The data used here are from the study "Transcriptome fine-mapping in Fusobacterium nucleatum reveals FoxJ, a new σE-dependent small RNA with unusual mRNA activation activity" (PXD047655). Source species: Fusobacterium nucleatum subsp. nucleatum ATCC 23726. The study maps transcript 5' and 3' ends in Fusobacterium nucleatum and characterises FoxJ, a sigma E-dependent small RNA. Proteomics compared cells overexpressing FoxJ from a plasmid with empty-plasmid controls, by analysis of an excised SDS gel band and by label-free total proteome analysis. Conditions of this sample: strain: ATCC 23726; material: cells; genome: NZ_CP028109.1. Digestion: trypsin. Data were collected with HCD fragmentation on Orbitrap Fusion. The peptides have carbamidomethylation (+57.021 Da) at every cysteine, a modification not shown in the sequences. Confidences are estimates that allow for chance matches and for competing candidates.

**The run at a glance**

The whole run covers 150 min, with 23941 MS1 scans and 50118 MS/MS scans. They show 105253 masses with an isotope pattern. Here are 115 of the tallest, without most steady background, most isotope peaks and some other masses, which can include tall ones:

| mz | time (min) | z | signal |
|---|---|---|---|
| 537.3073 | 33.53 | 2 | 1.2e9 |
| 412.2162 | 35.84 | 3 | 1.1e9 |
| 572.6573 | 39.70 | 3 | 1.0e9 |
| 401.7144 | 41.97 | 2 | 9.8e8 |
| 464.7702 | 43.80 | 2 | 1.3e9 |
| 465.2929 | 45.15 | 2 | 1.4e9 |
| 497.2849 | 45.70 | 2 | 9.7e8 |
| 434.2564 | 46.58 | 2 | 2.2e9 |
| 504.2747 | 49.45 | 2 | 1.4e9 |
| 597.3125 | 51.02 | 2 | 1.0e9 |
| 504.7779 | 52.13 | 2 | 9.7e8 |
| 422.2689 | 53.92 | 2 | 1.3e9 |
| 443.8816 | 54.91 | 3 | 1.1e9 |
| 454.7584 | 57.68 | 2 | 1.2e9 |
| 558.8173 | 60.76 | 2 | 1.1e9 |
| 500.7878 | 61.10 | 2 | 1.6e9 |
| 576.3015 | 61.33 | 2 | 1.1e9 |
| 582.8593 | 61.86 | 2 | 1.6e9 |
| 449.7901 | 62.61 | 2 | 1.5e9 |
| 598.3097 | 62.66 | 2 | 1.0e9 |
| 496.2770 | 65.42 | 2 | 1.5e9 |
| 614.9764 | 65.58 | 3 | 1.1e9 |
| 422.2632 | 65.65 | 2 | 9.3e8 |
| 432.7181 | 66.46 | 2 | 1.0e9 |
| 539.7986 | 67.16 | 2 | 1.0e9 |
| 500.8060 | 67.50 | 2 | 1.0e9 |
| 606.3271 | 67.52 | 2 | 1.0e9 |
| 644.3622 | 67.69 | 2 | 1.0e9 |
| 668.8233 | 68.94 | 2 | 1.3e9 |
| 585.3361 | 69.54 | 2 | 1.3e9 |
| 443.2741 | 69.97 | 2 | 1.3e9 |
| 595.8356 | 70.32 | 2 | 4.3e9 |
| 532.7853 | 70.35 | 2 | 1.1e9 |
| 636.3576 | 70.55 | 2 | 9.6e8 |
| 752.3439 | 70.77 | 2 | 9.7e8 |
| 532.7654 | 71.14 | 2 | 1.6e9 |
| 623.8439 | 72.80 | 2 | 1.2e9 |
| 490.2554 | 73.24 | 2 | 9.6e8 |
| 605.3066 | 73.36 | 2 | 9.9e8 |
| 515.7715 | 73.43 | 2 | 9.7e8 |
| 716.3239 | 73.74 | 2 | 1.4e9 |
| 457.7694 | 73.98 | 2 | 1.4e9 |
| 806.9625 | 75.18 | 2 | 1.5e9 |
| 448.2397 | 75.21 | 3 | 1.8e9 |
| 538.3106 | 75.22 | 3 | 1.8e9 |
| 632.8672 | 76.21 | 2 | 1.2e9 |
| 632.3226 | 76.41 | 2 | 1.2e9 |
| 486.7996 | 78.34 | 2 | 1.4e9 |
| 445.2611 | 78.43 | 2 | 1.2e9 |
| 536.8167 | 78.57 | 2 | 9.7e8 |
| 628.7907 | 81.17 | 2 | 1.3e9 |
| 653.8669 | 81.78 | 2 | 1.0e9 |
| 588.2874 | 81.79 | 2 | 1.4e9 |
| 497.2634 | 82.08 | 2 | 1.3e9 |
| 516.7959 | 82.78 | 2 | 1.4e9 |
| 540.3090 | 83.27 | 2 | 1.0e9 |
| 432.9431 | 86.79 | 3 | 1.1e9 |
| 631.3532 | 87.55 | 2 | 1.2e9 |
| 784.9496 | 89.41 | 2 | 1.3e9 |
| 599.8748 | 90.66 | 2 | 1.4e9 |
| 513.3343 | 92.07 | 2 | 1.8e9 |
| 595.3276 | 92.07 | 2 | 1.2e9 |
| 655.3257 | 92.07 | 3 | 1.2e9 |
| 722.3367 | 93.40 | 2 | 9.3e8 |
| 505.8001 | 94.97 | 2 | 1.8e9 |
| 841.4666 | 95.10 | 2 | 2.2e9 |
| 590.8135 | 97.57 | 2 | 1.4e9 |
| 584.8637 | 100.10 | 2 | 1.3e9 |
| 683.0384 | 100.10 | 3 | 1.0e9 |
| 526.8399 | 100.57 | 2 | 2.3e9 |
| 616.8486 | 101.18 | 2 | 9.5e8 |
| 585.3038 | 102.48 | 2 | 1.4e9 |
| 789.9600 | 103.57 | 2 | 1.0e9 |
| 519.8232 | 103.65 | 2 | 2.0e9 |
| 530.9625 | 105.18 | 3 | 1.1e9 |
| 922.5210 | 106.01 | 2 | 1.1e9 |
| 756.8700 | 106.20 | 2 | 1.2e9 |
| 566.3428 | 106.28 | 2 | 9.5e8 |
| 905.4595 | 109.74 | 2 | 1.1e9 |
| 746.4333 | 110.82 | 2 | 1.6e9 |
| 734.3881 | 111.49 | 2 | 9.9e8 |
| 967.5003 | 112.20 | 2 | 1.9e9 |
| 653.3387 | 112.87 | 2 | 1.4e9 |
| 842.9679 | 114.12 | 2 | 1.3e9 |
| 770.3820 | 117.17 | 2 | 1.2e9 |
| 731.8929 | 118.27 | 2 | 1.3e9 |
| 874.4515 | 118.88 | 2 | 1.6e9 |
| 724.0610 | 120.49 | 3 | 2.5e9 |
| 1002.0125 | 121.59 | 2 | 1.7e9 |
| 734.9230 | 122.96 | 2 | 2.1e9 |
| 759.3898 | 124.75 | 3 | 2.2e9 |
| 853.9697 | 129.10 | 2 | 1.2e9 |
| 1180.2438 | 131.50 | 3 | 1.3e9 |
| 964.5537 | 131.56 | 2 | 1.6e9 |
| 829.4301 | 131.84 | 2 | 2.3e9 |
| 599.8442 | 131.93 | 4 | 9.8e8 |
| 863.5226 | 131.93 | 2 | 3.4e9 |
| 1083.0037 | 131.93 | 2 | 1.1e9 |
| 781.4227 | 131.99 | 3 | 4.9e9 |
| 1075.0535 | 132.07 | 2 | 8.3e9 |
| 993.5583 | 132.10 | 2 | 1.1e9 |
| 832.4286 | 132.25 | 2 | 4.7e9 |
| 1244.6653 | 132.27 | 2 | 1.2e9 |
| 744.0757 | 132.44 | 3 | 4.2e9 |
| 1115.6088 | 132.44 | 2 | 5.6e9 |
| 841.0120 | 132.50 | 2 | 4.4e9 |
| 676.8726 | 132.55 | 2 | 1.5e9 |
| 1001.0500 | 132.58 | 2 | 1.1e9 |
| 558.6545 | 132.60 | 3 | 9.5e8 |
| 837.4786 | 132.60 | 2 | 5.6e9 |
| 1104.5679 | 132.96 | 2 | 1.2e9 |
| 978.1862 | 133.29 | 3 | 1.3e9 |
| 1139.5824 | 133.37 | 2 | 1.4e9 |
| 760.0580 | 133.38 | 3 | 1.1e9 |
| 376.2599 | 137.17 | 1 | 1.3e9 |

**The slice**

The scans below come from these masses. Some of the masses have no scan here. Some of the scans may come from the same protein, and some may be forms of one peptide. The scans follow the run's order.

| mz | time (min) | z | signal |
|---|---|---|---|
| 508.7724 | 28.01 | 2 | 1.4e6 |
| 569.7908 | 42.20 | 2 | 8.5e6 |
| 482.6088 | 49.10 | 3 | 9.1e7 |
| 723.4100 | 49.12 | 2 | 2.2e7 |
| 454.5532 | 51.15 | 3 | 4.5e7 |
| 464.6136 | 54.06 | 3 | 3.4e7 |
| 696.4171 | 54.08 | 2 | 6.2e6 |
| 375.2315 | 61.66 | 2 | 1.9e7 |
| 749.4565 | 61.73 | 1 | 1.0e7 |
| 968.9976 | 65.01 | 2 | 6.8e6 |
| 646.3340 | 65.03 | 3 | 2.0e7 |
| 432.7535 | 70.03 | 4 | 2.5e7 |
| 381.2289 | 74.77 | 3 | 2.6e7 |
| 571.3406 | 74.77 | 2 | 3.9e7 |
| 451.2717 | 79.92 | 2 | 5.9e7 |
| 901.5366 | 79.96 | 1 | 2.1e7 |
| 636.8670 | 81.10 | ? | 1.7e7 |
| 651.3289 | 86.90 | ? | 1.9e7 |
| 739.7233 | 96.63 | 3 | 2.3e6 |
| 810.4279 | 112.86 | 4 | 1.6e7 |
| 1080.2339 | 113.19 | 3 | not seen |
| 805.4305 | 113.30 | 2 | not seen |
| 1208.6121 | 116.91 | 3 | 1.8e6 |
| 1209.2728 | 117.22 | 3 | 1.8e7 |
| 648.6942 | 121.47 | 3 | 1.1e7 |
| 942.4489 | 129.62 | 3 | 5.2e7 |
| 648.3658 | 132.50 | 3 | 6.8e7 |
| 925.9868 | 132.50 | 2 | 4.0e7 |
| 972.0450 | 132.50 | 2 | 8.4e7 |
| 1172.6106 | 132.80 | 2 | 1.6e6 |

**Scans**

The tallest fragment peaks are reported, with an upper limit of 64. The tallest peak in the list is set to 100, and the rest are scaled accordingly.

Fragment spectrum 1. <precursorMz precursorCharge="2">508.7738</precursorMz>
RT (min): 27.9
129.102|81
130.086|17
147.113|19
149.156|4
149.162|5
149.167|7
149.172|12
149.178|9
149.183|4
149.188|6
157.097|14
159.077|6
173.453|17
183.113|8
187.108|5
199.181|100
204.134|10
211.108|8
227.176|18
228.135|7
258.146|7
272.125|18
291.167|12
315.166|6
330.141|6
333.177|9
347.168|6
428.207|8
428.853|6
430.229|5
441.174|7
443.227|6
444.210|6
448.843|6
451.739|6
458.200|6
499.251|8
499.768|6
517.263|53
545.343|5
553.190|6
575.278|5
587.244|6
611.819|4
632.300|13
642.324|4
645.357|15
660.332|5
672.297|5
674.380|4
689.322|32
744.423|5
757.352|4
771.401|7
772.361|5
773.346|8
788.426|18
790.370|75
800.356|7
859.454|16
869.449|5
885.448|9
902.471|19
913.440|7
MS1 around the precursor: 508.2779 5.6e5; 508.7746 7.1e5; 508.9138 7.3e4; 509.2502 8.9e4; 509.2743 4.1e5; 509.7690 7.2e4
Interpretation: IITGGNQEGK - 99%
Source protein: Cysteine desulfurase (nifS, D5RE20)
Marked peaks:
y1+	147.113
y2+	204.134
y3+	333.177
y5+	575.278
y6+	632.300
y7+	689.322
y8+	790.370
b2+	227.176
y1-H2O+	129.102
y1-NH3+	130.086
y2-NH3+	187.108
y3-H2O+	315.166
y4-H2O+	443.227
y4-NH3+	444.210
y7-NH3+	672.297
y8-H2O+	772.361
y8-NH3+	773.346
y9-H2O+	885.448
a2+	199.181
parent-H2O++	499.768
int. TG	159.077
int. TGGN	330.141
Apparently also in the isolation window: GVDVKPESGK/2 at m/z 508.27, with b2+ 157.097, b3+ 272.125, y3+ 291.167, y5+ 517.263, y6+ 645.357, y7+ 744.423, y8+ 859.454

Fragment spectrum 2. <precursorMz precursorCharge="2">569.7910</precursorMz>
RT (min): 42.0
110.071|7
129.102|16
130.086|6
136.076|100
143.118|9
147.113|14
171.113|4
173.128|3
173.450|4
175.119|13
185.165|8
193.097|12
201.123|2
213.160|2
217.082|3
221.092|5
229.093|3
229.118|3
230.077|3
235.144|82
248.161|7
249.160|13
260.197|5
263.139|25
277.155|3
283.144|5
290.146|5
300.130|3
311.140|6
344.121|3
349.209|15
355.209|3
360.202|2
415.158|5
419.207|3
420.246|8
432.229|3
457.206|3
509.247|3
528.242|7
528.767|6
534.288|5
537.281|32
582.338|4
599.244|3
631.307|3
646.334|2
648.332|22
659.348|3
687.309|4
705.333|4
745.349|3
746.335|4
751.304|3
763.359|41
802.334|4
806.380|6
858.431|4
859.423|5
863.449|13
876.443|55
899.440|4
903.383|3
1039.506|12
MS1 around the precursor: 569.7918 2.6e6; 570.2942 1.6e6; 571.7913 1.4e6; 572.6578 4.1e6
Interpretation: VYLDNNATTK - 99%
Source protein: Cysteine desulfurase (nifS, D5RE20)
Marked peaks:
y1+	147.113
y2+	248.161
y3+	349.209
y4+	420.246
y5+	534.288
y6+	648.332
y7+	763.359
y8+	876.443
y9+	1039.506
b2+	263.139
y1-H2O+	129.102
y1-NH3+	130.086
y6-NH3+	631.307
y7-H2O+	745.349
y7-NH3+	746.335
y8-H2O+	858.431
y8-NH3+	859.423
a2+	235.144
int. LD-CO	201.123
int. NN	229.093
int. LD	229.118
int. DN	230.077
int. YL-CO	249.160
int. YL	277.155
int. NNA	300.130
int. DNN	344.121
int. DNNA	415.158
int. LDNN	457.206
Imm-Y	136.076

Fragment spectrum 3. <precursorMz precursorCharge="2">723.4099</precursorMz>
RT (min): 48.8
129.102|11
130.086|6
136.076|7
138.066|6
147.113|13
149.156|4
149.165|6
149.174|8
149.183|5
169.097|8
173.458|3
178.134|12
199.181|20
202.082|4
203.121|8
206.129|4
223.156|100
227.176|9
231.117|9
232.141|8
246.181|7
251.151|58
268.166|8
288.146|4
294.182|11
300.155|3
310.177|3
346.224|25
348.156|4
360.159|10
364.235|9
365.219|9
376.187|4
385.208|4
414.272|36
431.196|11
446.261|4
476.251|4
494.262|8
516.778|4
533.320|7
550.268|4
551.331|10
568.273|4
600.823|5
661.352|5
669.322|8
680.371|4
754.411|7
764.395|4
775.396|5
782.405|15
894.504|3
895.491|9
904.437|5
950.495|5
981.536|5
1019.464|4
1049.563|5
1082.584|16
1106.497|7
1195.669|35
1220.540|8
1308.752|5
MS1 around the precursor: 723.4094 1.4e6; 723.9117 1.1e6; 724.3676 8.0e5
Interpretation: HIITSTIEHPAVK - 99%
Source protein: Cysteine desulfurase (nifS, D5RE20)
Marked peaks:
y1+	147.113
y2+	246.181
y4+	414.272
y5+	551.331
y6+	680.371
y8+	894.504
y9+	981.536
y10+	1082.584
y11+	1195.669
y12+	1308.752
b2+	251.151
b3+	364.235
b8+	895.491
b9++	516.778
b11++	600.823
y1-H2O+	129.102
y1-NH3+	130.086
b3-H2O+	346.224
a2+	223.156
int. PA	169.097
int. PAV	268.166
Apparently also in the isolation window: ILNSDENSQDALK/2 at m/z 723.86, with b2+ 227.176, y4+ 446.261, y6+ 661.352, y7+ 775.396, y8+ 904.437, y9+ 1019.464, y10+ 1106.497, y11+ 1220.540

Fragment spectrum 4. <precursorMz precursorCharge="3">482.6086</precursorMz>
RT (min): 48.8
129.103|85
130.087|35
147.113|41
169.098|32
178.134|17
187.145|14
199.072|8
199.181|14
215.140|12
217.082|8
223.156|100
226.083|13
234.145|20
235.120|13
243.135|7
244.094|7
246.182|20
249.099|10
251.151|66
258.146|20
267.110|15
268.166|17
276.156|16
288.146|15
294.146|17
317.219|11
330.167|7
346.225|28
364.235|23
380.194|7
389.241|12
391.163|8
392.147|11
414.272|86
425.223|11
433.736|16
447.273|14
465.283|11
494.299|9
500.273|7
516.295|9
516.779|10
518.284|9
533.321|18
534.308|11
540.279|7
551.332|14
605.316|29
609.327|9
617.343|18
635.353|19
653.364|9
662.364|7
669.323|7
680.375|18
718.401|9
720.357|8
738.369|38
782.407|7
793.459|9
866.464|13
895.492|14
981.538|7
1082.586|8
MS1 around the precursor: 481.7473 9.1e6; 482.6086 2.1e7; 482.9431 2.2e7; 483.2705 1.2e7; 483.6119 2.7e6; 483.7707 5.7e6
The same neutral mass as scan 3, at another charge and at about the same time. Shared peaks include scan 3's b9++, y1+, y2+, y4+, y5+, y6+, y9+ and y10+.
Interpretation: HIITSTIEHPAVK - 99%
Source protein: Cysteine desulfurase (nifS, D5RE20)
Marked peaks:
y1+	147.113
y2+	246.182
y3+	317.219
y4+	414.272
y5+	551.332
y6+	680.375
y7+	793.459
y9+	981.538
y10+	1082.586
b2+	251.151
b3+	364.235
b4+	465.283
b6+	653.364
b8+	895.492
b9++	516.779
y1-H2O+	129.103
y1-NH3+	130.087
y6-H2O+	662.364
b3-H2O+	346.225
b4-H2O+	447.273
b5-H2O+	534.308
b6-H2O+	635.353
a2+	223.156
int. PA	169.098
int. IT-CO	187.145
int. IT	215.140
int. HP	235.120
int. IE	243.135
int. EH-H2O	249.099
int. EH	267.110
int. PAV	268.166
int. IEH	380.194
Apparently also in the isolation window: VKEDFLSK/2 at m/z 483.27, with y2+ 234.145, y4+ 494.299, y5+ 609.327, y6+ 738.369, y7+ 866.464

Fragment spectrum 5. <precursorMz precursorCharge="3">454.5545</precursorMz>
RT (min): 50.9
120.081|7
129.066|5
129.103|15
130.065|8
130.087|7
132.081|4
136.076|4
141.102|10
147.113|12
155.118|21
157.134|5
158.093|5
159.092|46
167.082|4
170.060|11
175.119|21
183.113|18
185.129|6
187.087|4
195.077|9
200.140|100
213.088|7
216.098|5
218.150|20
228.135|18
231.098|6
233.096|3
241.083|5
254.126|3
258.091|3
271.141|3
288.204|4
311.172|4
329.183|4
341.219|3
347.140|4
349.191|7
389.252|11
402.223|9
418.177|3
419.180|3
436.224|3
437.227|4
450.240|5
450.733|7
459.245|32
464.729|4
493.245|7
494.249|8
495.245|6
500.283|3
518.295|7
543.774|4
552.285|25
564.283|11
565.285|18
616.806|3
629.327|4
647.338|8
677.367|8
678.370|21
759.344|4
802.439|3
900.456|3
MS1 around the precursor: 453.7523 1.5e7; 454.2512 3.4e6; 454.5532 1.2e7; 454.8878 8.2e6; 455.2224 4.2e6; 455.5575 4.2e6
Interpretation: EEWNREETLR - 99%
Source protein: Cysteine desulfurase (nifS, D5RE20)
Marked peaks:
y1+	175.119
y2+	288.204
y3+	389.252
y4+	518.295
y5+	647.338
y6++	402.223
y7++	459.245
y8++	552.285
y9++	616.806
y1-NH3+	158.093
y4-H2O+	500.283
y5-H2O+	629.327
y7-NH3+	900.456
y7-H2O++	450.240
y7-NH3++	450.733
y8-NH3++	543.774
b2-H2O+	241.083
a2+	231.098
Imm-W	159.092

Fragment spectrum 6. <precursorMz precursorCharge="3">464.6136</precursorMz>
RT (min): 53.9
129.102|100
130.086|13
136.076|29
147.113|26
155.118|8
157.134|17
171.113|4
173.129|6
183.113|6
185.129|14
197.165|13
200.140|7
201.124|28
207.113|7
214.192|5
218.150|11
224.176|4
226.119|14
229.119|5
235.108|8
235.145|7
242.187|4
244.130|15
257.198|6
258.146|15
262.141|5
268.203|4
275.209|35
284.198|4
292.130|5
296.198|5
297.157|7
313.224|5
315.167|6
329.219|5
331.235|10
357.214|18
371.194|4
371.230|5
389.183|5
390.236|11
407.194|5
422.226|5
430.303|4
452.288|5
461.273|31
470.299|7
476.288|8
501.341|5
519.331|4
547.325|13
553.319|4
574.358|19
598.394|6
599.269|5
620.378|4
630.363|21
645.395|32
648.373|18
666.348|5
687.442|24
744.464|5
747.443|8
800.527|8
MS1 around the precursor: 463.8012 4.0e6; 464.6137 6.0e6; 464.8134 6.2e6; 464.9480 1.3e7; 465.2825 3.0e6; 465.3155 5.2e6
Interpretation: KLAYATVAIADKK - 99%
Source protein: Large ribosomal subunit protein uL10 (rplJ, Q8RHI4)
Marked peaks:
y1+	147.113
y2+	275.209
y3+	390.236
y4+	461.273
y5+	574.358
y6+	645.395
y7+	744.464
b2+	242.187
b3+	313.224
b4+	476.288
b5+	547.325
b6+	648.373
b7+	747.443
y1-H2O+	129.102
y1-NH3+	130.086
y2-H2O+	257.198
b2-H2O+	224.176
b3-NH3+	296.198
b6-H2O+	630.363
a2+	214.192
a5+	519.331
a6+	620.378
int. VAI	284.198
int. ADK	315.167
int. AIAD	371.194
int. AYAT	407.194
Imm-Y	136.076
Apparently also in the isolation window: KISVAVIAK/2 at m/z 464.81, with y2+ 218.150, b3+ 329.219, y3+ 331.235, y4+ 430.303, y5+ 501.341, b6+ 598.394, y7+ 687.442, y8+ 800.527

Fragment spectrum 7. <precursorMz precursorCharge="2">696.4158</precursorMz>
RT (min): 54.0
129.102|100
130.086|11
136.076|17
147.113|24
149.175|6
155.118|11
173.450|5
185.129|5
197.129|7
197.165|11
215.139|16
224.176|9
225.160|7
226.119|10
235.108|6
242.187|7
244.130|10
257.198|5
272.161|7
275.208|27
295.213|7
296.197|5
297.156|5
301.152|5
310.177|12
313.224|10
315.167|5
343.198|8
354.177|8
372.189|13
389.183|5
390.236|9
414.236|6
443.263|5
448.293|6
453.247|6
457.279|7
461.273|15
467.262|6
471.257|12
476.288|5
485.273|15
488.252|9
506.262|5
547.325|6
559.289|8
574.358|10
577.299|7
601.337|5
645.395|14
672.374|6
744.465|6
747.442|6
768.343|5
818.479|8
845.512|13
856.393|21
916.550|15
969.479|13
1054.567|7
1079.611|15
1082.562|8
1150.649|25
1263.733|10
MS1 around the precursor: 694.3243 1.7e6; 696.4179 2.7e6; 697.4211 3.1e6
Same neutral mass as scan 6, at another charge and at about the same time. The peaks in common include scan 6's b7+, y1+, y2+, y3+, y4+, y5+, y6+ and y7+.
Interpretation: KLAYATVAIADKK - 99%
Source protein: Large ribosomal subunit protein uL10 (rplJ, Q8RHI4)
Marked peaks:
y1+	147.113
y2+	275.208
y3+	390.236
y4+	461.273
y5+	574.358
y6+	645.395
y7+	744.465
y8+	845.512
y9+	916.550
y10+	1079.611
y11+	1150.649
y12+	1263.733
b2+	242.187
b3+	313.224
b4+	476.288
b5+	547.325
b7+	747.442
b8+	818.479
y1-H2O+	129.102
y1-NH3+	130.086
y2-H2O+	257.198
y4-H2O+	443.263
b2-H2O+	224.176
b2-NH3+	225.160
b3-H2O+	295.213
b3-NH3+	296.197
b9-H2O++	457.279
a4+	448.293
int. LA	185.129
int. AY	235.108
int. DK	244.130
int. ATV	272.161
int. ADK	315.167
int. ATVA	343.198
Imm-Y	136.076

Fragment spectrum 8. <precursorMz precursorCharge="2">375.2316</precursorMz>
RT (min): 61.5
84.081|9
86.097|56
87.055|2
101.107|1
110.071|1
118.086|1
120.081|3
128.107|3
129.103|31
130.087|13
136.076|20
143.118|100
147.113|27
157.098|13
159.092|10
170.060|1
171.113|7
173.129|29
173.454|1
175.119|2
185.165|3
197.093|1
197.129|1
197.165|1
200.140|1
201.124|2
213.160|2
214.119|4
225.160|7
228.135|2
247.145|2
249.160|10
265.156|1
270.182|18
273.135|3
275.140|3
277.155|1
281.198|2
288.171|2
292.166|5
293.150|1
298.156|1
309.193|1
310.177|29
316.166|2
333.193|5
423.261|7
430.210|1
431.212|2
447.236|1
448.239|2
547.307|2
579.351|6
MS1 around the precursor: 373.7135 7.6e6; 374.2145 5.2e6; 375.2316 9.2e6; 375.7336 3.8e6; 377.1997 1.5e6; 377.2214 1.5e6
Interpretation: GIGVLYK - 98%
Source protein: Cysteine desulfurase (nifS, D5RE20)
Marked peaks:
y1+	147.113
y2+	310.177
y3+	423.261
y5+	579.351
b2+	171.113
b3+	228.135
y1-H2O+	129.103
y1-NH3+	130.087
y2-H2O+	292.166
y2-NH3+	293.150
b4-H2O+	309.193
a2+	143.118
a3+	200.140
int. GV	157.098
int. VL-CO	185.165
int. VL	213.160
int. LY-CO	249.160
int. IGV	270.182
int. LY	277.155
Imm-K-NH3	84.081
Imm-L/I	86.097
Imm-K	101.107
Imm-Y	136.076

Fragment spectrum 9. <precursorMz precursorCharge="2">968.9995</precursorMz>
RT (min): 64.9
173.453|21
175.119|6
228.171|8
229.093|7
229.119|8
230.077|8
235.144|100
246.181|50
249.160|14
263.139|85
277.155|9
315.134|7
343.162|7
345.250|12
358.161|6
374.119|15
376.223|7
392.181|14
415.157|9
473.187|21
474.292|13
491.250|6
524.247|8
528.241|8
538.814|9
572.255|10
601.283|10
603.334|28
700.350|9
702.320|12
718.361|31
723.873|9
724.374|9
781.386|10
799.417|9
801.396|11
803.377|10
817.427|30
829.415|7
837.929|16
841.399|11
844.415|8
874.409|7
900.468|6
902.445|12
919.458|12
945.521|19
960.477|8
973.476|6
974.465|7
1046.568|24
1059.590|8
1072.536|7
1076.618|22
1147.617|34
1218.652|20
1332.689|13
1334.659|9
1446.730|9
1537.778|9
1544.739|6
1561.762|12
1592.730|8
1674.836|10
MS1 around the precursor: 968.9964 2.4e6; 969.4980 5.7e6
Against scan 2, the neutral mass is about 798.42 Da heavier. The peaks in common include scan 2's b2+. Moved by the same mass: that scan's y1+ to 945.521 (y8+ here), y2+ to 1046.568 (y9+ here), y3+ to 1147.617 (y10+ here), y4+ to 1218.652 (y11+ here), y5+ to 1332.689 (y12+ here).
Interpretation: VYLDNNATTKVDEEVVK - 99%
Source protein: Cysteine desulfurase (nifS, D5RE20)
Marked peaks:
y2+	246.181
y3+	345.250
y4+	474.292
y5+	603.334
y6+	718.361
y7+	817.427
y8+	945.521
y9+	1046.568
y10+	1147.617
y11+	1218.652
y12+	1332.689
y13+	1446.730
y13++	723.873
y14+	1561.762
y14++	781.386
y15+	1674.836
y15++	837.929
y16++	919.458
b2+	263.139
b3+	376.223
b4+	491.250
b12+	1334.659
b14+	1592.730
y2-H2O+	228.171
y6-H2O+	700.350
y7-H2O+	799.417
y14-NH3+	1544.739
y15-NH3++	829.415
b9-H2O+	974.465
a2+	235.144
parent-NH3++	960.477
int. NN	229.093
int. LD	229.119
int. DN	230.077
int. YL-CO	249.160
int. YL	277.155
int. LDN	343.162
int. EEV	358.161
int. DEE	374.119
int. YLD	392.181
int. DNNA	415.157
int. VDEE	473.187
y13++ isotope	724.374

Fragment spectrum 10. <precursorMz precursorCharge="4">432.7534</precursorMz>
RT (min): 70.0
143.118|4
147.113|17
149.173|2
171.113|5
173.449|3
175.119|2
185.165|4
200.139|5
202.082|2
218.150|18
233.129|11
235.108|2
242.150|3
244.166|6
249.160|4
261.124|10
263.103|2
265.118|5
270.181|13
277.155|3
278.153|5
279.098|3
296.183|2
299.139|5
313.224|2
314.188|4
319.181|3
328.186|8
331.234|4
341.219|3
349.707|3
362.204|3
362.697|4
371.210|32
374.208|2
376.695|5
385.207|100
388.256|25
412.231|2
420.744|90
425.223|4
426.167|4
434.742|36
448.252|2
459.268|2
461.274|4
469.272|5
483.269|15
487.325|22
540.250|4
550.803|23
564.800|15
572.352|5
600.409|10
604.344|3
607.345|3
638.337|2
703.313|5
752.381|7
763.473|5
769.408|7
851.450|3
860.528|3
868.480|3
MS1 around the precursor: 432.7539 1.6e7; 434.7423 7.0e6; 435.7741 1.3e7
Interpretation: RRPGTSNVPYIVGLAK - 99%
Source protein: Cysteine desulfurase (nifS, D5RE20)
Marked peaks:
y1+	147.113
y2+	218.150
y3+	331.234
y4+	388.256
y5+	487.325
y5++	244.166
y6+	600.409
y7+	763.473
y8+	860.528
b6++	328.186
b7+	769.408
b7++	385.207
b8+	868.480
b8++	434.742
b9++	483.269
b10++	564.800
y2-H2O+	200.139
y3-H2O+	313.224
b2-NH3+	296.183
b6-NH3+	638.337
b6-H2O++	319.181
b7-NH3+	752.381
b7-NH3++	376.695
b8-NH3+	851.450
int. GL-CO	143.118
int. GL	171.113
int. SN	202.082
int. PY-CO	233.129
int. GLA	242.150
int. YI-CO	249.160
int. PY	261.124
int. IVG	270.181
int. YI	277.155
int. VGLA	341.219
int. PYI	374.208
int. RPGT	412.231

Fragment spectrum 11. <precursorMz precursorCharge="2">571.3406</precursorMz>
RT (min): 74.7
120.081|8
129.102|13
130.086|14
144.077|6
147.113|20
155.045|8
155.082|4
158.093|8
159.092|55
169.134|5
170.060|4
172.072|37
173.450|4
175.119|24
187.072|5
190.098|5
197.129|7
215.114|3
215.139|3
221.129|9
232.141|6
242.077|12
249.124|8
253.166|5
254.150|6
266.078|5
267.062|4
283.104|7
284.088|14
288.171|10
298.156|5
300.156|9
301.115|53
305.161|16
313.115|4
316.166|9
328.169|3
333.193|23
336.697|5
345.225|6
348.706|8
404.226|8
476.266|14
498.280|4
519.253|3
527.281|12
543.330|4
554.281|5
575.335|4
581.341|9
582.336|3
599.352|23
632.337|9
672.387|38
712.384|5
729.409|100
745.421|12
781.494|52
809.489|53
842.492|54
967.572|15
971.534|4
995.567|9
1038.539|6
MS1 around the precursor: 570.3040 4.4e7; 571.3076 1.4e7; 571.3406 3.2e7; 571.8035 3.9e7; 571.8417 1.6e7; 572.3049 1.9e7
Interpretation: LRELSPLWK - 99%
Source protein: Cysteine desulfurase (nifS, D5RE20)
Marked peaks:
y1+	147.113
y2+	333.193
y4+	543.330
b5+	599.352
b6++	348.706
b7+	809.489
b8+	995.567
y1-H2O+	129.102
y1-NH3+	130.086
y2-NH3+	316.166
b2-NH3+	253.166
b5-H2O+	581.341
a7+	781.494
a8+	967.572
Imm-W	159.092
Apparently also in the isolation window: NGEIGPVMLGR/2 at m/z 571.80, with b2+ 172.072, y1+ 175.119, y2+ 232.141, b3+ 301.115, y3+ 345.225, y4+ 476.266, y5+ 575.335, y6+ 672.387, y7+ 729.409, y8+ 842.492, y9+ 971.534

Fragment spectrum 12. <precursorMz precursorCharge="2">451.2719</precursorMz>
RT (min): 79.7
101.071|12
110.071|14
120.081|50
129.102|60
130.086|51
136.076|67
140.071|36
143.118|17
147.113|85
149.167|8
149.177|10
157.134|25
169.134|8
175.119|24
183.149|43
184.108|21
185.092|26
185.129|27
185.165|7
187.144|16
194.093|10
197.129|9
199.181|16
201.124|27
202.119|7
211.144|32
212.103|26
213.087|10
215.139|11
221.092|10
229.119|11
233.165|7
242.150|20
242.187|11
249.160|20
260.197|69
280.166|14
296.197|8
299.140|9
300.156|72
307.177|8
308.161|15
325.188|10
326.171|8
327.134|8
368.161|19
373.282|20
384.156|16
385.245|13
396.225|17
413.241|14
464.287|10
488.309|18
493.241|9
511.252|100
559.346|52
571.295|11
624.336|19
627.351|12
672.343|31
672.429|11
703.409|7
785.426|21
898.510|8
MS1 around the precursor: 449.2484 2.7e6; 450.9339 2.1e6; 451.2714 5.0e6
Interpretation: QTIADILK - 99%
Source protein: Cysteine desulfurase (nifS, D5RE20)
Marked peaks:
y1+	147.113
y2+	260.197
y3+	373.282
y4+	488.309
y5+	559.346
y6+	672.429
y1-H2O+	129.102
y1-NH3+	130.086
y2-H2O+	242.187
b2-H2O+	212.103
b2-NH3+	213.087
b3-H2O+	325.188
b3-NH3+	326.171
b4-H2O+	396.225
b5-H2O+	511.252
b6-H2O+	624.336
a1+	101.071
a2+	202.119
int. IAD	300.156
int. IADI	413.241

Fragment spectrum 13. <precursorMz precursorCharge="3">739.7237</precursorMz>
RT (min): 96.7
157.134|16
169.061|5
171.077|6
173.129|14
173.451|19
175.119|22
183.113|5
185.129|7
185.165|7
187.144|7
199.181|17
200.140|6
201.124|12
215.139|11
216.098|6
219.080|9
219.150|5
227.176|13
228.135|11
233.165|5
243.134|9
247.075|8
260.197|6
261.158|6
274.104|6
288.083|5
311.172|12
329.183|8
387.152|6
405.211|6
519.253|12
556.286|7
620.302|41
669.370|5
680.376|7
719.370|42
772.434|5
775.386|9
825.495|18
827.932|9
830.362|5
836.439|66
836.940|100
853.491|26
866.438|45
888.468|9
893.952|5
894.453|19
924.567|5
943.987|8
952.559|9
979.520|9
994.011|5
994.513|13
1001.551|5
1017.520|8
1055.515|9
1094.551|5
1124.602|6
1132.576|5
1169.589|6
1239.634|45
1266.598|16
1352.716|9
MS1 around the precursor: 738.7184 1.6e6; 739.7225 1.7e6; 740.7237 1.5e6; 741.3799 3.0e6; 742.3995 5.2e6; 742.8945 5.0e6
Interpretation: AKPNEIIFTASGSEADNLAIR - 60%; else other - 40%
Source protein: Cysteine desulfurase (nifS, D5RE20), if the peptide is right
Marked peaks:
y1+	175.119
y7+	772.434
y11+	1132.576
b2+	200.140
b2-NH3+	183.113
Apparently also in the isolation window: AIGDRVQIVGDDLFVTNTER/3 at m/z 740.06, with b2+ 185.129, y3+ 405.211, y4+ 519.253, y5+ 620.302, y6+ 719.370, b8+ 853.491, y7+ 866.438, b9+ 952.559, y8+ 979.520, y9+ 1094.551, b11+ 1124.602, b12+ 1239.634, y11+ 1266.598, b13+ 1352.716

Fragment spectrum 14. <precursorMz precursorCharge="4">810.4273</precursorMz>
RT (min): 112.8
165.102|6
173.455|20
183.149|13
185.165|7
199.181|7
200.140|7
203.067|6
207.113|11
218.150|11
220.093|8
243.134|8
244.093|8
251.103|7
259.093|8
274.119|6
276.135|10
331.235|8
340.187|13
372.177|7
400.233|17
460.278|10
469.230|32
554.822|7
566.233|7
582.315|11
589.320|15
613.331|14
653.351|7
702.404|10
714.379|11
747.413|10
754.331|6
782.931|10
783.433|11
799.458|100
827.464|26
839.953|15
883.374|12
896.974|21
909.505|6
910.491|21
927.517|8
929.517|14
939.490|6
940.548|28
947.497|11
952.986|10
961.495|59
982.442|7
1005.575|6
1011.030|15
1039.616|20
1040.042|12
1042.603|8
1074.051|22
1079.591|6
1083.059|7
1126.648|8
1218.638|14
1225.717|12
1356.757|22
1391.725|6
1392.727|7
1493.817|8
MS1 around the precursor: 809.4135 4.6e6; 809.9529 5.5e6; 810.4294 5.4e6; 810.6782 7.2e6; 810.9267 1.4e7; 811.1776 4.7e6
Interpretation: VLREDTILVSVMHANNEVGSFQPIEEIAK - 99%
Source protein: Cysteine desulfurase (nifS, D5RE20)
Marked peaks:
y2+	218.150
y3+	331.235
y4+	460.278
y5+	589.320
y6+	702.404
y7+	799.458
y7++	400.233
y8+	927.517
y11+	1218.638
b5+	613.331
b6+	714.379
b7+	827.464
b8+	940.548
b9+	1039.616
b10+	1126.648
b11+	1225.717
b12+	1356.757
b13+	1493.817
b13++	747.413
b14++	782.931
b15++	839.953
b16++	896.974
b17++	961.495
b18++	1011.030
b20++	1083.059
y2-H2O+	200.140
y8-H2O+	909.505
y8-NH3+	910.491
b10-H2O++	554.822
b17-NH3++	952.986
b20-H2O++	1074.051
a2+	185.165
int. IE	243.134
int. NE	244.093
int. EE	259.093
int. FQ	276.135
int. PIE	340.187
int. IEE	372.177
int. PIEE	469.230
int. PIEEI	582.315
int. PIEEIA	653.351
b14++ isotope	783.433

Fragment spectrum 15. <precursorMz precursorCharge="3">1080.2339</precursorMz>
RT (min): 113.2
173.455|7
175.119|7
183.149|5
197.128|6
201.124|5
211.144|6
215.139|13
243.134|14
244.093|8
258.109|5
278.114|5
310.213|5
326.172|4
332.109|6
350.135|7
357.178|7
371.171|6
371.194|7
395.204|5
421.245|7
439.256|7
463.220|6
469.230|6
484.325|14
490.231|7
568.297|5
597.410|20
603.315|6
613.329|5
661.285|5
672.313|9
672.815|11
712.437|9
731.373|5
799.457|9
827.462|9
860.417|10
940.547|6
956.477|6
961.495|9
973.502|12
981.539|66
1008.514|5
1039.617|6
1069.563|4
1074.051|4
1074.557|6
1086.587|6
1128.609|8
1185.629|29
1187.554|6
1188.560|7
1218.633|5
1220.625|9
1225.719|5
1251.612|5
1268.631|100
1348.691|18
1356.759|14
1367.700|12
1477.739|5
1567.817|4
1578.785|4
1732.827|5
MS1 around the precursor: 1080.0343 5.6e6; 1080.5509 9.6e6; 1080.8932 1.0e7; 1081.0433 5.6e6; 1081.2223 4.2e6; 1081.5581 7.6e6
The same neutral mass as scan 14, in a different charge state and at about the same time. Recurring here: that scan's b7+, b8+, b9+, b11+, b12+, b17++, y7+ and y11+.
Interpretation: VLREDTILVSVMHANNEVGSFQPIEEIAK - 90%
Source protein: Cysteine desulfurase (nifS, D5RE20)
Marked peaks:
y7+	799.457
y11+	1218.633
b5+	613.329
b7+	827.462
b8+	940.547
b9+	1039.617
b11+	1225.719
b12+	1356.759
b17++	961.495
b22++	1220.625
y2-NH3+	201.124
b20-H2O++	1074.051
parent-NH3+++	1074.557
Apparently also in the isolation window: LSEDFSLVPYGSLNLEYGR/2 at m/z 1080.04, with y1+ 175.119, y3+ 395.204, y9+ 1008.514, y11+ 1268.631, y12+ 1367.700, y14+ 1567.817

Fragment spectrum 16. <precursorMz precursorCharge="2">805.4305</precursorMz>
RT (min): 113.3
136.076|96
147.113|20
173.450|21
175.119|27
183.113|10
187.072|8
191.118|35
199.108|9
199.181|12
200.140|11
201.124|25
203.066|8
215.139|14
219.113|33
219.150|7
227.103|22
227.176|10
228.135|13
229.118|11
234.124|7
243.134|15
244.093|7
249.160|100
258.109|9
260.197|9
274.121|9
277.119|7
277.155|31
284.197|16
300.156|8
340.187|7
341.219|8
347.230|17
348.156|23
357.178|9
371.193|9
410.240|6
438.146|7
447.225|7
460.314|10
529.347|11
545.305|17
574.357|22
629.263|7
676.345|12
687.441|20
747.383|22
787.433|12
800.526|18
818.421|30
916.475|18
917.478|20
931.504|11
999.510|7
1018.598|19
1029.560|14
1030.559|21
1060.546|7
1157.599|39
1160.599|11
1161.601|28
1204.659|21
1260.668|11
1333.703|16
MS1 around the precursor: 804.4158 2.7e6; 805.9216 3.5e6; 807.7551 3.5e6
Interpretation: YLEGESMLLNLSLK - 99%
Source protein: Cysteine desulfurase (nifS, D5RE20)
Marked peaks:
y1+	147.113
y2+	260.197
y3+	347.230
y4+	460.314
y5+	574.357
y6+	687.441
y7+	800.526
y9+	1018.598
y11+	1204.659
y12+	1333.703
b2+	277.155
a2+	249.160
int. LEG	300.156
int. LLN	341.219
Imm-Y	136.076
Apparently also in the isolation window: LCNYCSGLCMPEIAAMGALER/3 at m/z 806.03, with y1+ 175.119, b2+ 274.121, y5+ 545.305, y6+ 676.345, y7+ 747.383, y8+ 818.421, y9+ 931.504, y10+ 1060.546, y11+ 1157.599

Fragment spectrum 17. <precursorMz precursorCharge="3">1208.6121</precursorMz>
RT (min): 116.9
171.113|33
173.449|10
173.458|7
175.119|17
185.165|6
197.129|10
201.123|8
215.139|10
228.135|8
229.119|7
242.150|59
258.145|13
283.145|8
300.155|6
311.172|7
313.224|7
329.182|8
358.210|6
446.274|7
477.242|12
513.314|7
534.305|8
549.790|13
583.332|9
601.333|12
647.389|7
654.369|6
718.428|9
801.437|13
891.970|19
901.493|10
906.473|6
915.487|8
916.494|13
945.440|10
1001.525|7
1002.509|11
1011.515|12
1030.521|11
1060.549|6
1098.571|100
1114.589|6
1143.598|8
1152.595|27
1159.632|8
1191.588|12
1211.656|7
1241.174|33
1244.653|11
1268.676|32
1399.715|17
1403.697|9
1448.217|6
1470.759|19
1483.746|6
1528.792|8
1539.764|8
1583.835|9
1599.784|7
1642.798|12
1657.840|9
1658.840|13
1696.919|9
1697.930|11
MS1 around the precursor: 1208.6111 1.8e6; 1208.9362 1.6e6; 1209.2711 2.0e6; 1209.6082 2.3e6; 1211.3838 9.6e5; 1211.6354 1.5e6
Interpretation: GIAVSSGSACSSDSLQPSHVLLAMGIPAEFAHGTLR - 90%
Source protein: Cysteine desulfurase (nifS, D5RE20)
Marked peaks:
y1+	175.119
y4+	446.274
y5+	583.332
y6+	654.369
y7+	801.437
y9+	1001.525
y10+	1098.571
y10++	549.790
y11+	1211.656
y12+	1268.676
y13+	1399.715
y14+	1470.759
y15+	1583.835
y16+	1696.919
b2+	171.113
b3+	242.150
y21-NH3++	1114.589
int. TL-H2O	197.129
int. SL	201.123
int. TL	215.139
int. AVS	258.145
int. SLQ-H2O	311.172
int. SLQ	329.182
int. PSHVL	534.305
int. PSHVLL	647.389
y16+ isotope	1697.930

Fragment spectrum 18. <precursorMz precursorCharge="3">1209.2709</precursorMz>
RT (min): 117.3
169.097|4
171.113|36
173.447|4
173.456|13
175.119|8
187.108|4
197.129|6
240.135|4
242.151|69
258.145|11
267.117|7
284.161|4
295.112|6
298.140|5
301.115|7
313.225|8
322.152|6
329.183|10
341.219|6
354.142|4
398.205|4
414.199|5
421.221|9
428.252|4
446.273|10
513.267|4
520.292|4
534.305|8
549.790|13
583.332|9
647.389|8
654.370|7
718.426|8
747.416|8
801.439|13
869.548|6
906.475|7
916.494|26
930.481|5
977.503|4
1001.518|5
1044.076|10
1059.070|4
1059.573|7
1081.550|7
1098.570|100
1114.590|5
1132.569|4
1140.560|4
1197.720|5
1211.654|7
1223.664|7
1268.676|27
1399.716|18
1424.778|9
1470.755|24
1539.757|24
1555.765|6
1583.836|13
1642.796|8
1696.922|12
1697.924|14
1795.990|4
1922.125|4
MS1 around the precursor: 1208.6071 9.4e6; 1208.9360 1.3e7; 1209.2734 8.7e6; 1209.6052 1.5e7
Interpretation: GIAVSSGSACSSDSLQPSHVLLAM(+15.99)GVPAEFAHGTLR - 90%
Source protein: a variant or close relative of Cysteine desulfurase (nifS, D5RE20)
Marked peaks:
y1+	175.119
y4+	446.273
y5+	583.332
y6+	654.370
y7+	801.439
y8+	930.481
y9+	1001.518
y10+	1098.570
y10++	549.790
b2+	171.113
b3+	242.151
b4+	341.219
b5+	428.252
y10-NH3+	1081.550
a4+	313.225
int. PA	169.097
int. VS	187.108
int. VP	197.129
int. AVS-H2O	240.135
int. AVS	258.145
int. PAE	298.140
int. PSH	322.152
int. SLQ	329.183
int. PSHV	421.221
int. PSHVL	534.305
int. PSHVLL	647.389

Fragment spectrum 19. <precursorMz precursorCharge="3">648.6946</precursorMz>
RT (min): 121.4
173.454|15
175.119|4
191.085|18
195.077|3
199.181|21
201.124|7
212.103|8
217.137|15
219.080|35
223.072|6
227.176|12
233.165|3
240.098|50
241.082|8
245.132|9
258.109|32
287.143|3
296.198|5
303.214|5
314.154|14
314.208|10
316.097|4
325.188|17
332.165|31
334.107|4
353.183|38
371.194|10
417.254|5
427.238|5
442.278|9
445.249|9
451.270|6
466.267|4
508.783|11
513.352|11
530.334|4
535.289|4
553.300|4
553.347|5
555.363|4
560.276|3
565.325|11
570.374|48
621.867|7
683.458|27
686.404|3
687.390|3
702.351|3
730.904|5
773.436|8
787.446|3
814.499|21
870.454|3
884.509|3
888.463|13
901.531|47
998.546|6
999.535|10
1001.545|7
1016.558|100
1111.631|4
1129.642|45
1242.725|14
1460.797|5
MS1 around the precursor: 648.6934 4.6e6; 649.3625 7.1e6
Interpretation: EQLLSMLLN(+0.98)SMLGPIRK - 99%
Source protein: Large ribosomal subunit protein uL10 (rplJ, Q8RHI4)
Marked peaks:
y2+	303.214
y4+	513.352
y5+	570.374
y6+	683.458
y7+	814.499
y8+	901.531
y8++	451.270
y9+	1016.558
y9++	508.783
y10+	1129.642
y10++	565.325
y11+	1242.725
y11++	621.867
y12++	687.390
y13+	1460.797
y13++	730.904
y14++	787.446
b2+	258.109
b3+	371.194
b6+	702.351
y5-NH3+	553.347
y8-NH3+	884.509
y9-H2O+	998.546
y9-NH3+	999.535
y10-H2O+	1111.631
b2-H2O+	240.098
b2-NH3+	241.082
b3-H2O+	353.183
b4-H2O+	466.267
b5-H2O+	553.300
int. SM-CO	191.085
int. LL-CO	199.181
int. LS	201.124
int. ML-CO	217.137
int. SM	219.080
int. LL	227.176
int. ML	245.132
int. LLS-H2O	296.198
int. LSM-H2O	314.154
int. LLS	314.208
int. N(+0.98)SM-H2O	316.097
int. LSM	332.165
int. N(+0.98)SM	334.107
int. LLSM	445.249

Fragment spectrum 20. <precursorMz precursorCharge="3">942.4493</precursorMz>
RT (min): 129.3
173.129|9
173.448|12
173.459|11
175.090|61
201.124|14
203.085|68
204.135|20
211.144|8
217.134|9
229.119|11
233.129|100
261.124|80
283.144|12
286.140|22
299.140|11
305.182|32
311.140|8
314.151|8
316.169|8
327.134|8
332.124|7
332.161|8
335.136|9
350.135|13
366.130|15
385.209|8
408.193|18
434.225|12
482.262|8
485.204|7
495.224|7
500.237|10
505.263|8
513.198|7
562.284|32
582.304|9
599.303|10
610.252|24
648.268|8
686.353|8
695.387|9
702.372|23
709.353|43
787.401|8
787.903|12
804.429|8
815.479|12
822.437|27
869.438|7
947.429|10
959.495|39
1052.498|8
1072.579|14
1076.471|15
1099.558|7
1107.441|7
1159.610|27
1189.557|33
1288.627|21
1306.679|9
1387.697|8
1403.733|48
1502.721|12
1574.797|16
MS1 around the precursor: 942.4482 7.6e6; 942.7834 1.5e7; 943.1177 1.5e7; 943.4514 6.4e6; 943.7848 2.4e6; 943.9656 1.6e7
Interpretation: AMLPYFSDYYGNPFSLHLFGAETGK - 99%
Source protein: Cysteine desulfurase (nifS, D5RE20)
Marked peaks:
y2+	204.135
y3+	305.182
y4+	434.225
y5+	505.263
y6+	562.284
y7+	709.353
y8+	822.437
y9+	959.495
y10+	1072.579
y11+	1159.610
y12+	1306.679
y13+	1403.733
y13++	702.372
y15+	1574.797
y15++	787.903
y16++	869.438
b2+	203.085
b3+	316.169
y8-H2O+	804.429
a2+	175.090
int. SL-CO	173.129
int. SL	201.124
int. LP	211.144
int. PY-CO	233.129
int. PY	261.124
int. YF-CO	283.144
int. YY-CO	299.140
int. YF	311.140
int. PFS-H2O	314.151
int. YY	327.134
int. FSD-H2O	332.124
int. PFS	332.161
int. YGN	335.136
int. FSD	350.135
int. SDY	366.130
int. PYF	408.193
int. PYFS	495.224
int. YFSD	513.198
int. PFSLH	582.304
int. PYFSD	610.252
int. PFSLHL	695.387

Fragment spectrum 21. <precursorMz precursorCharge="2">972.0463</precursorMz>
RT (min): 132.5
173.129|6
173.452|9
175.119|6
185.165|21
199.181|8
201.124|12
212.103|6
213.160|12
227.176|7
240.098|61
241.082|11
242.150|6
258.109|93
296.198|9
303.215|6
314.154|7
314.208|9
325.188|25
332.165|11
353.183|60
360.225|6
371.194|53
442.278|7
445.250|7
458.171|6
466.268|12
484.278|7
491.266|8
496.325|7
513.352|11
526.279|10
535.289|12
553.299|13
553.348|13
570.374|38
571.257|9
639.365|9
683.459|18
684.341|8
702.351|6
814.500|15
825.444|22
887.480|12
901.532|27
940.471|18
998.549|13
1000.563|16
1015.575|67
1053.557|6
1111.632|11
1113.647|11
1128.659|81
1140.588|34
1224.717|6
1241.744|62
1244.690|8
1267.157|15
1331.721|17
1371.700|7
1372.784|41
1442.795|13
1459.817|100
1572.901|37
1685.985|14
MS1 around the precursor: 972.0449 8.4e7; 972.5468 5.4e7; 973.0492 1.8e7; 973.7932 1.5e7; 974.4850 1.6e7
Relative to scan 19, this peptide measures about 0.98 Da lighter. The peaks in common include that scan's b3+, b6+, y2+, y4+, y5+, y6+, y7+ and y8+. Shifted by that mass: scan 19's y9+ to 1015.575, y10+ to 1128.659, y11+ to 1241.744, y13+ to 1459.817.
Interpretation: EQLLSMLLNSMLGPIRK - 99%
Source protein: Large ribosomal subunit protein uL10 (rplJ, Q8RHI4)
Marked peaks:
y2+	303.215
y4+	513.352
y5+	570.374
y6+	683.459
y7+	814.500
y8+	901.532
y9+	1015.575
y10+	1128.659
y11+	1241.744
y12+	1372.784
y13+	1459.817
y14+	1572.901
y15+	1685.985
b2+	258.109
b3+	371.194
b4+	484.278
b6+	702.351
y4-NH3+	496.325
y5-NH3+	553.348
y9-NH3+	998.549
y10-NH3+	1111.632
y11-NH3+	1224.717
y13-NH3+	1442.795
b2-H2O+	240.098
b2-NH3+	241.082
b3-H2O+	353.183
b4-H2O+	466.268
b5-H2O+	553.299
b6-H2O+	684.341
int. LS-CO	173.129
int. LL-CO	199.181
int. LS	201.124
int. LL	227.176
int. QL	242.150
int. LLS-H2O	296.198
int. LSM-H2O	314.154
int. LLS	314.208
int. LSM	332.165
int. LLSM	445.250

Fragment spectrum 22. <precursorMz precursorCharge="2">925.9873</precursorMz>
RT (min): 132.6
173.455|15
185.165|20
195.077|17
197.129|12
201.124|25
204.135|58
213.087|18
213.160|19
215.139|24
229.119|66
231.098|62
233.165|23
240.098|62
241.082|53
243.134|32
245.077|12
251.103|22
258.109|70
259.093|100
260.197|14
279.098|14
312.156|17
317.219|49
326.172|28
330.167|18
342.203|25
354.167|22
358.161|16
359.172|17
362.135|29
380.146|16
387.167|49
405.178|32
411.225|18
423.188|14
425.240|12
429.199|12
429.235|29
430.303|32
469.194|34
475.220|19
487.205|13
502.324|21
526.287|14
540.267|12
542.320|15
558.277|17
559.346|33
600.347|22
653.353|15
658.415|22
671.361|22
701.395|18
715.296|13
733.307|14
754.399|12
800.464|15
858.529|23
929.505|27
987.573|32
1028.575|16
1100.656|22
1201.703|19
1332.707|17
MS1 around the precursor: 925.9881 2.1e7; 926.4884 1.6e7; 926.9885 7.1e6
Interpretation: EEIDYTIESLVEIIGK - 99%
Source protein: Cysteine desulfurase (nifS, D5RE20)
Marked peaks:
y2+	204.135
y3+	317.219
y4+	430.303
y5+	559.346
y6+	658.415
y8+	858.529
y9+	987.573
y10+	1100.656
y11+	1201.703
b2+	259.093
b4+	487.205
y5-NH3+	542.320
b2-H2O+	241.082
b3-H2O+	354.167
b4-H2O+	469.194
b6-H2O+	733.307
a2+	231.098
int. IES-H2O	312.156
int. IES	330.167
int. LVE	342.203
int. EID	358.161
int. DYT-H2O	362.135
int. DYT	380.146
int. ESLV	429.235

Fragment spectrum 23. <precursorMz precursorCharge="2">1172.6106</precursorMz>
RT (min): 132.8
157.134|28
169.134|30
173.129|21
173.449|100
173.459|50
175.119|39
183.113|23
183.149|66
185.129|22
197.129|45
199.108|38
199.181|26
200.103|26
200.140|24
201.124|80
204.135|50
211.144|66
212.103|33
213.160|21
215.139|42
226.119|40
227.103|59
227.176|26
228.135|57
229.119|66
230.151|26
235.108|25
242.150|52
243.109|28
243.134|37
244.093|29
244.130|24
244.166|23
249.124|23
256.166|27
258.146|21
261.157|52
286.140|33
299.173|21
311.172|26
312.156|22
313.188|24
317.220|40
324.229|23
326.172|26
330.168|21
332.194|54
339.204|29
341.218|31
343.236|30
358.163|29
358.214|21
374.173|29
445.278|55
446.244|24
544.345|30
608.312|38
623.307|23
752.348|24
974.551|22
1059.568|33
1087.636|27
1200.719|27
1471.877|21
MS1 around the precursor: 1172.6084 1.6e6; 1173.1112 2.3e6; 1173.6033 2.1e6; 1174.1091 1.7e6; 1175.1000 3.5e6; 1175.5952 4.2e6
Relative to scan 22, this peptide measures about 493.25 Da heavier. The peaks in common include that scan's y2+ and y3+. Moved by the same mass: that scan's b2+ to 752.348 (b6+ here).
Interpretation: YTTKEEIDYTIESLVEIIGK - 60%; else other - 40%
Source protein: Cysteine desulfurase (nifS, D5RE20), if the peptide is right
Marked peaks:
y2+	204.135
y3+	317.220
b5+	623.307
b6+	752.348

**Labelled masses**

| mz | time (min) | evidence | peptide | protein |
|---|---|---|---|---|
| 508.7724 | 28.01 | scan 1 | IITGGNQEGK | nifS |
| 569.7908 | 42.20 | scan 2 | VYLDNNATTK | nifS |
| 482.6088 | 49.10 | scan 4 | HIITSTIEHPAVK | nifS |
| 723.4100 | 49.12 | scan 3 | HIITSTIEHPAVK | nifS |
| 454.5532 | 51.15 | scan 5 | EEWNREETLR | nifS |
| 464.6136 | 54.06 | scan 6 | KLAYATVAIADKK | rplJ |
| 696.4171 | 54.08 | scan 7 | KLAYATVAIADKK | rplJ |
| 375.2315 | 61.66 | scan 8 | GIGVLYK | nifS |
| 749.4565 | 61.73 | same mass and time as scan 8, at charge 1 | GIGVLYK | nifS |
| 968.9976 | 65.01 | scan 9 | VYLDNNATTKVDEEVVK | nifS |
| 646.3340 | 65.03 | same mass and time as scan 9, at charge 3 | VYLDNNATTKVDEEVVK | nifS |
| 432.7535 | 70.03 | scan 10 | RRPGTSNVPYIVGLAK | nifS |
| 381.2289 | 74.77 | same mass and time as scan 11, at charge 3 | LRELSPLWK | nifS |
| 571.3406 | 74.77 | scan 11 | LRELSPLWK | nifS |
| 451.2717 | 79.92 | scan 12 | QTIADILK | nifS |
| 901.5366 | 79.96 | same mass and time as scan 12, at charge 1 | QTIADILK | nifS |
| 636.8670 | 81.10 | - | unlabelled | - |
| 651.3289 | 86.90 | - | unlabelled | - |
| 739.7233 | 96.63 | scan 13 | AKPNEIIFTASGSEADNLAIR (uncertain) | nifS, if the peptide is right |
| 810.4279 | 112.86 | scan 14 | VLREDTILVSVMHANNEVGSFQPIEEIAK | nifS |
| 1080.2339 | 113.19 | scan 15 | VLREDTILVSVMHANNEVGSFQPIEEIAK | nifS |
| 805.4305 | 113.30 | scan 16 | YLEGESMLLNLSLK | nifS |
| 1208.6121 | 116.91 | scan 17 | GIAVSSGSACSSDSLQPSHVLLAMGIPAEFAHGTLR | nifS |
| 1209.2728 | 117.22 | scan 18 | GIAVSSGSACSSDSLQPSHVLLAM(+15.99)GVPAEFAHGTLR | a variant or close relative of nifS |
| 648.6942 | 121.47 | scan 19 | EQLLSMLLN(+0.98)SMLGPIRK | rplJ |
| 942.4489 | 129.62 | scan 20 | AMLPYFSDYYGNPFSLHLFGAETGK | nifS |
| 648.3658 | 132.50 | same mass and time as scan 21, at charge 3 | EQLLSMLLNSMLGPIRK | rplJ |
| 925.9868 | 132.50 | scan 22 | EEIDYTIESLVEIIGK | nifS |
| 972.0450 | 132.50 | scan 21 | EQLLSMLLNSMLGPIRK | rplJ |
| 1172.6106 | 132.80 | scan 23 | YTTKEEIDYTIESLVEIIGK (uncertain) | nifS, if the peptide is right |

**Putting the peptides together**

- Scans 1, 2, 3, 4, 5, 8, 9, 10, 11, 12, 14, 15, 16, 17, 18, 20 and 22: 15 peptides of Cysteine desulfurase (nifS, D5RE20) or of its close relatives. Scans 13 and 23 may belong here too.
- Scans 6, 7, 19 and 21: 2 peptides of Large ribosomal subunit protein uL10 (rplJ, Q8RHI4). These scans cover residues 137-165 of its 170 residues.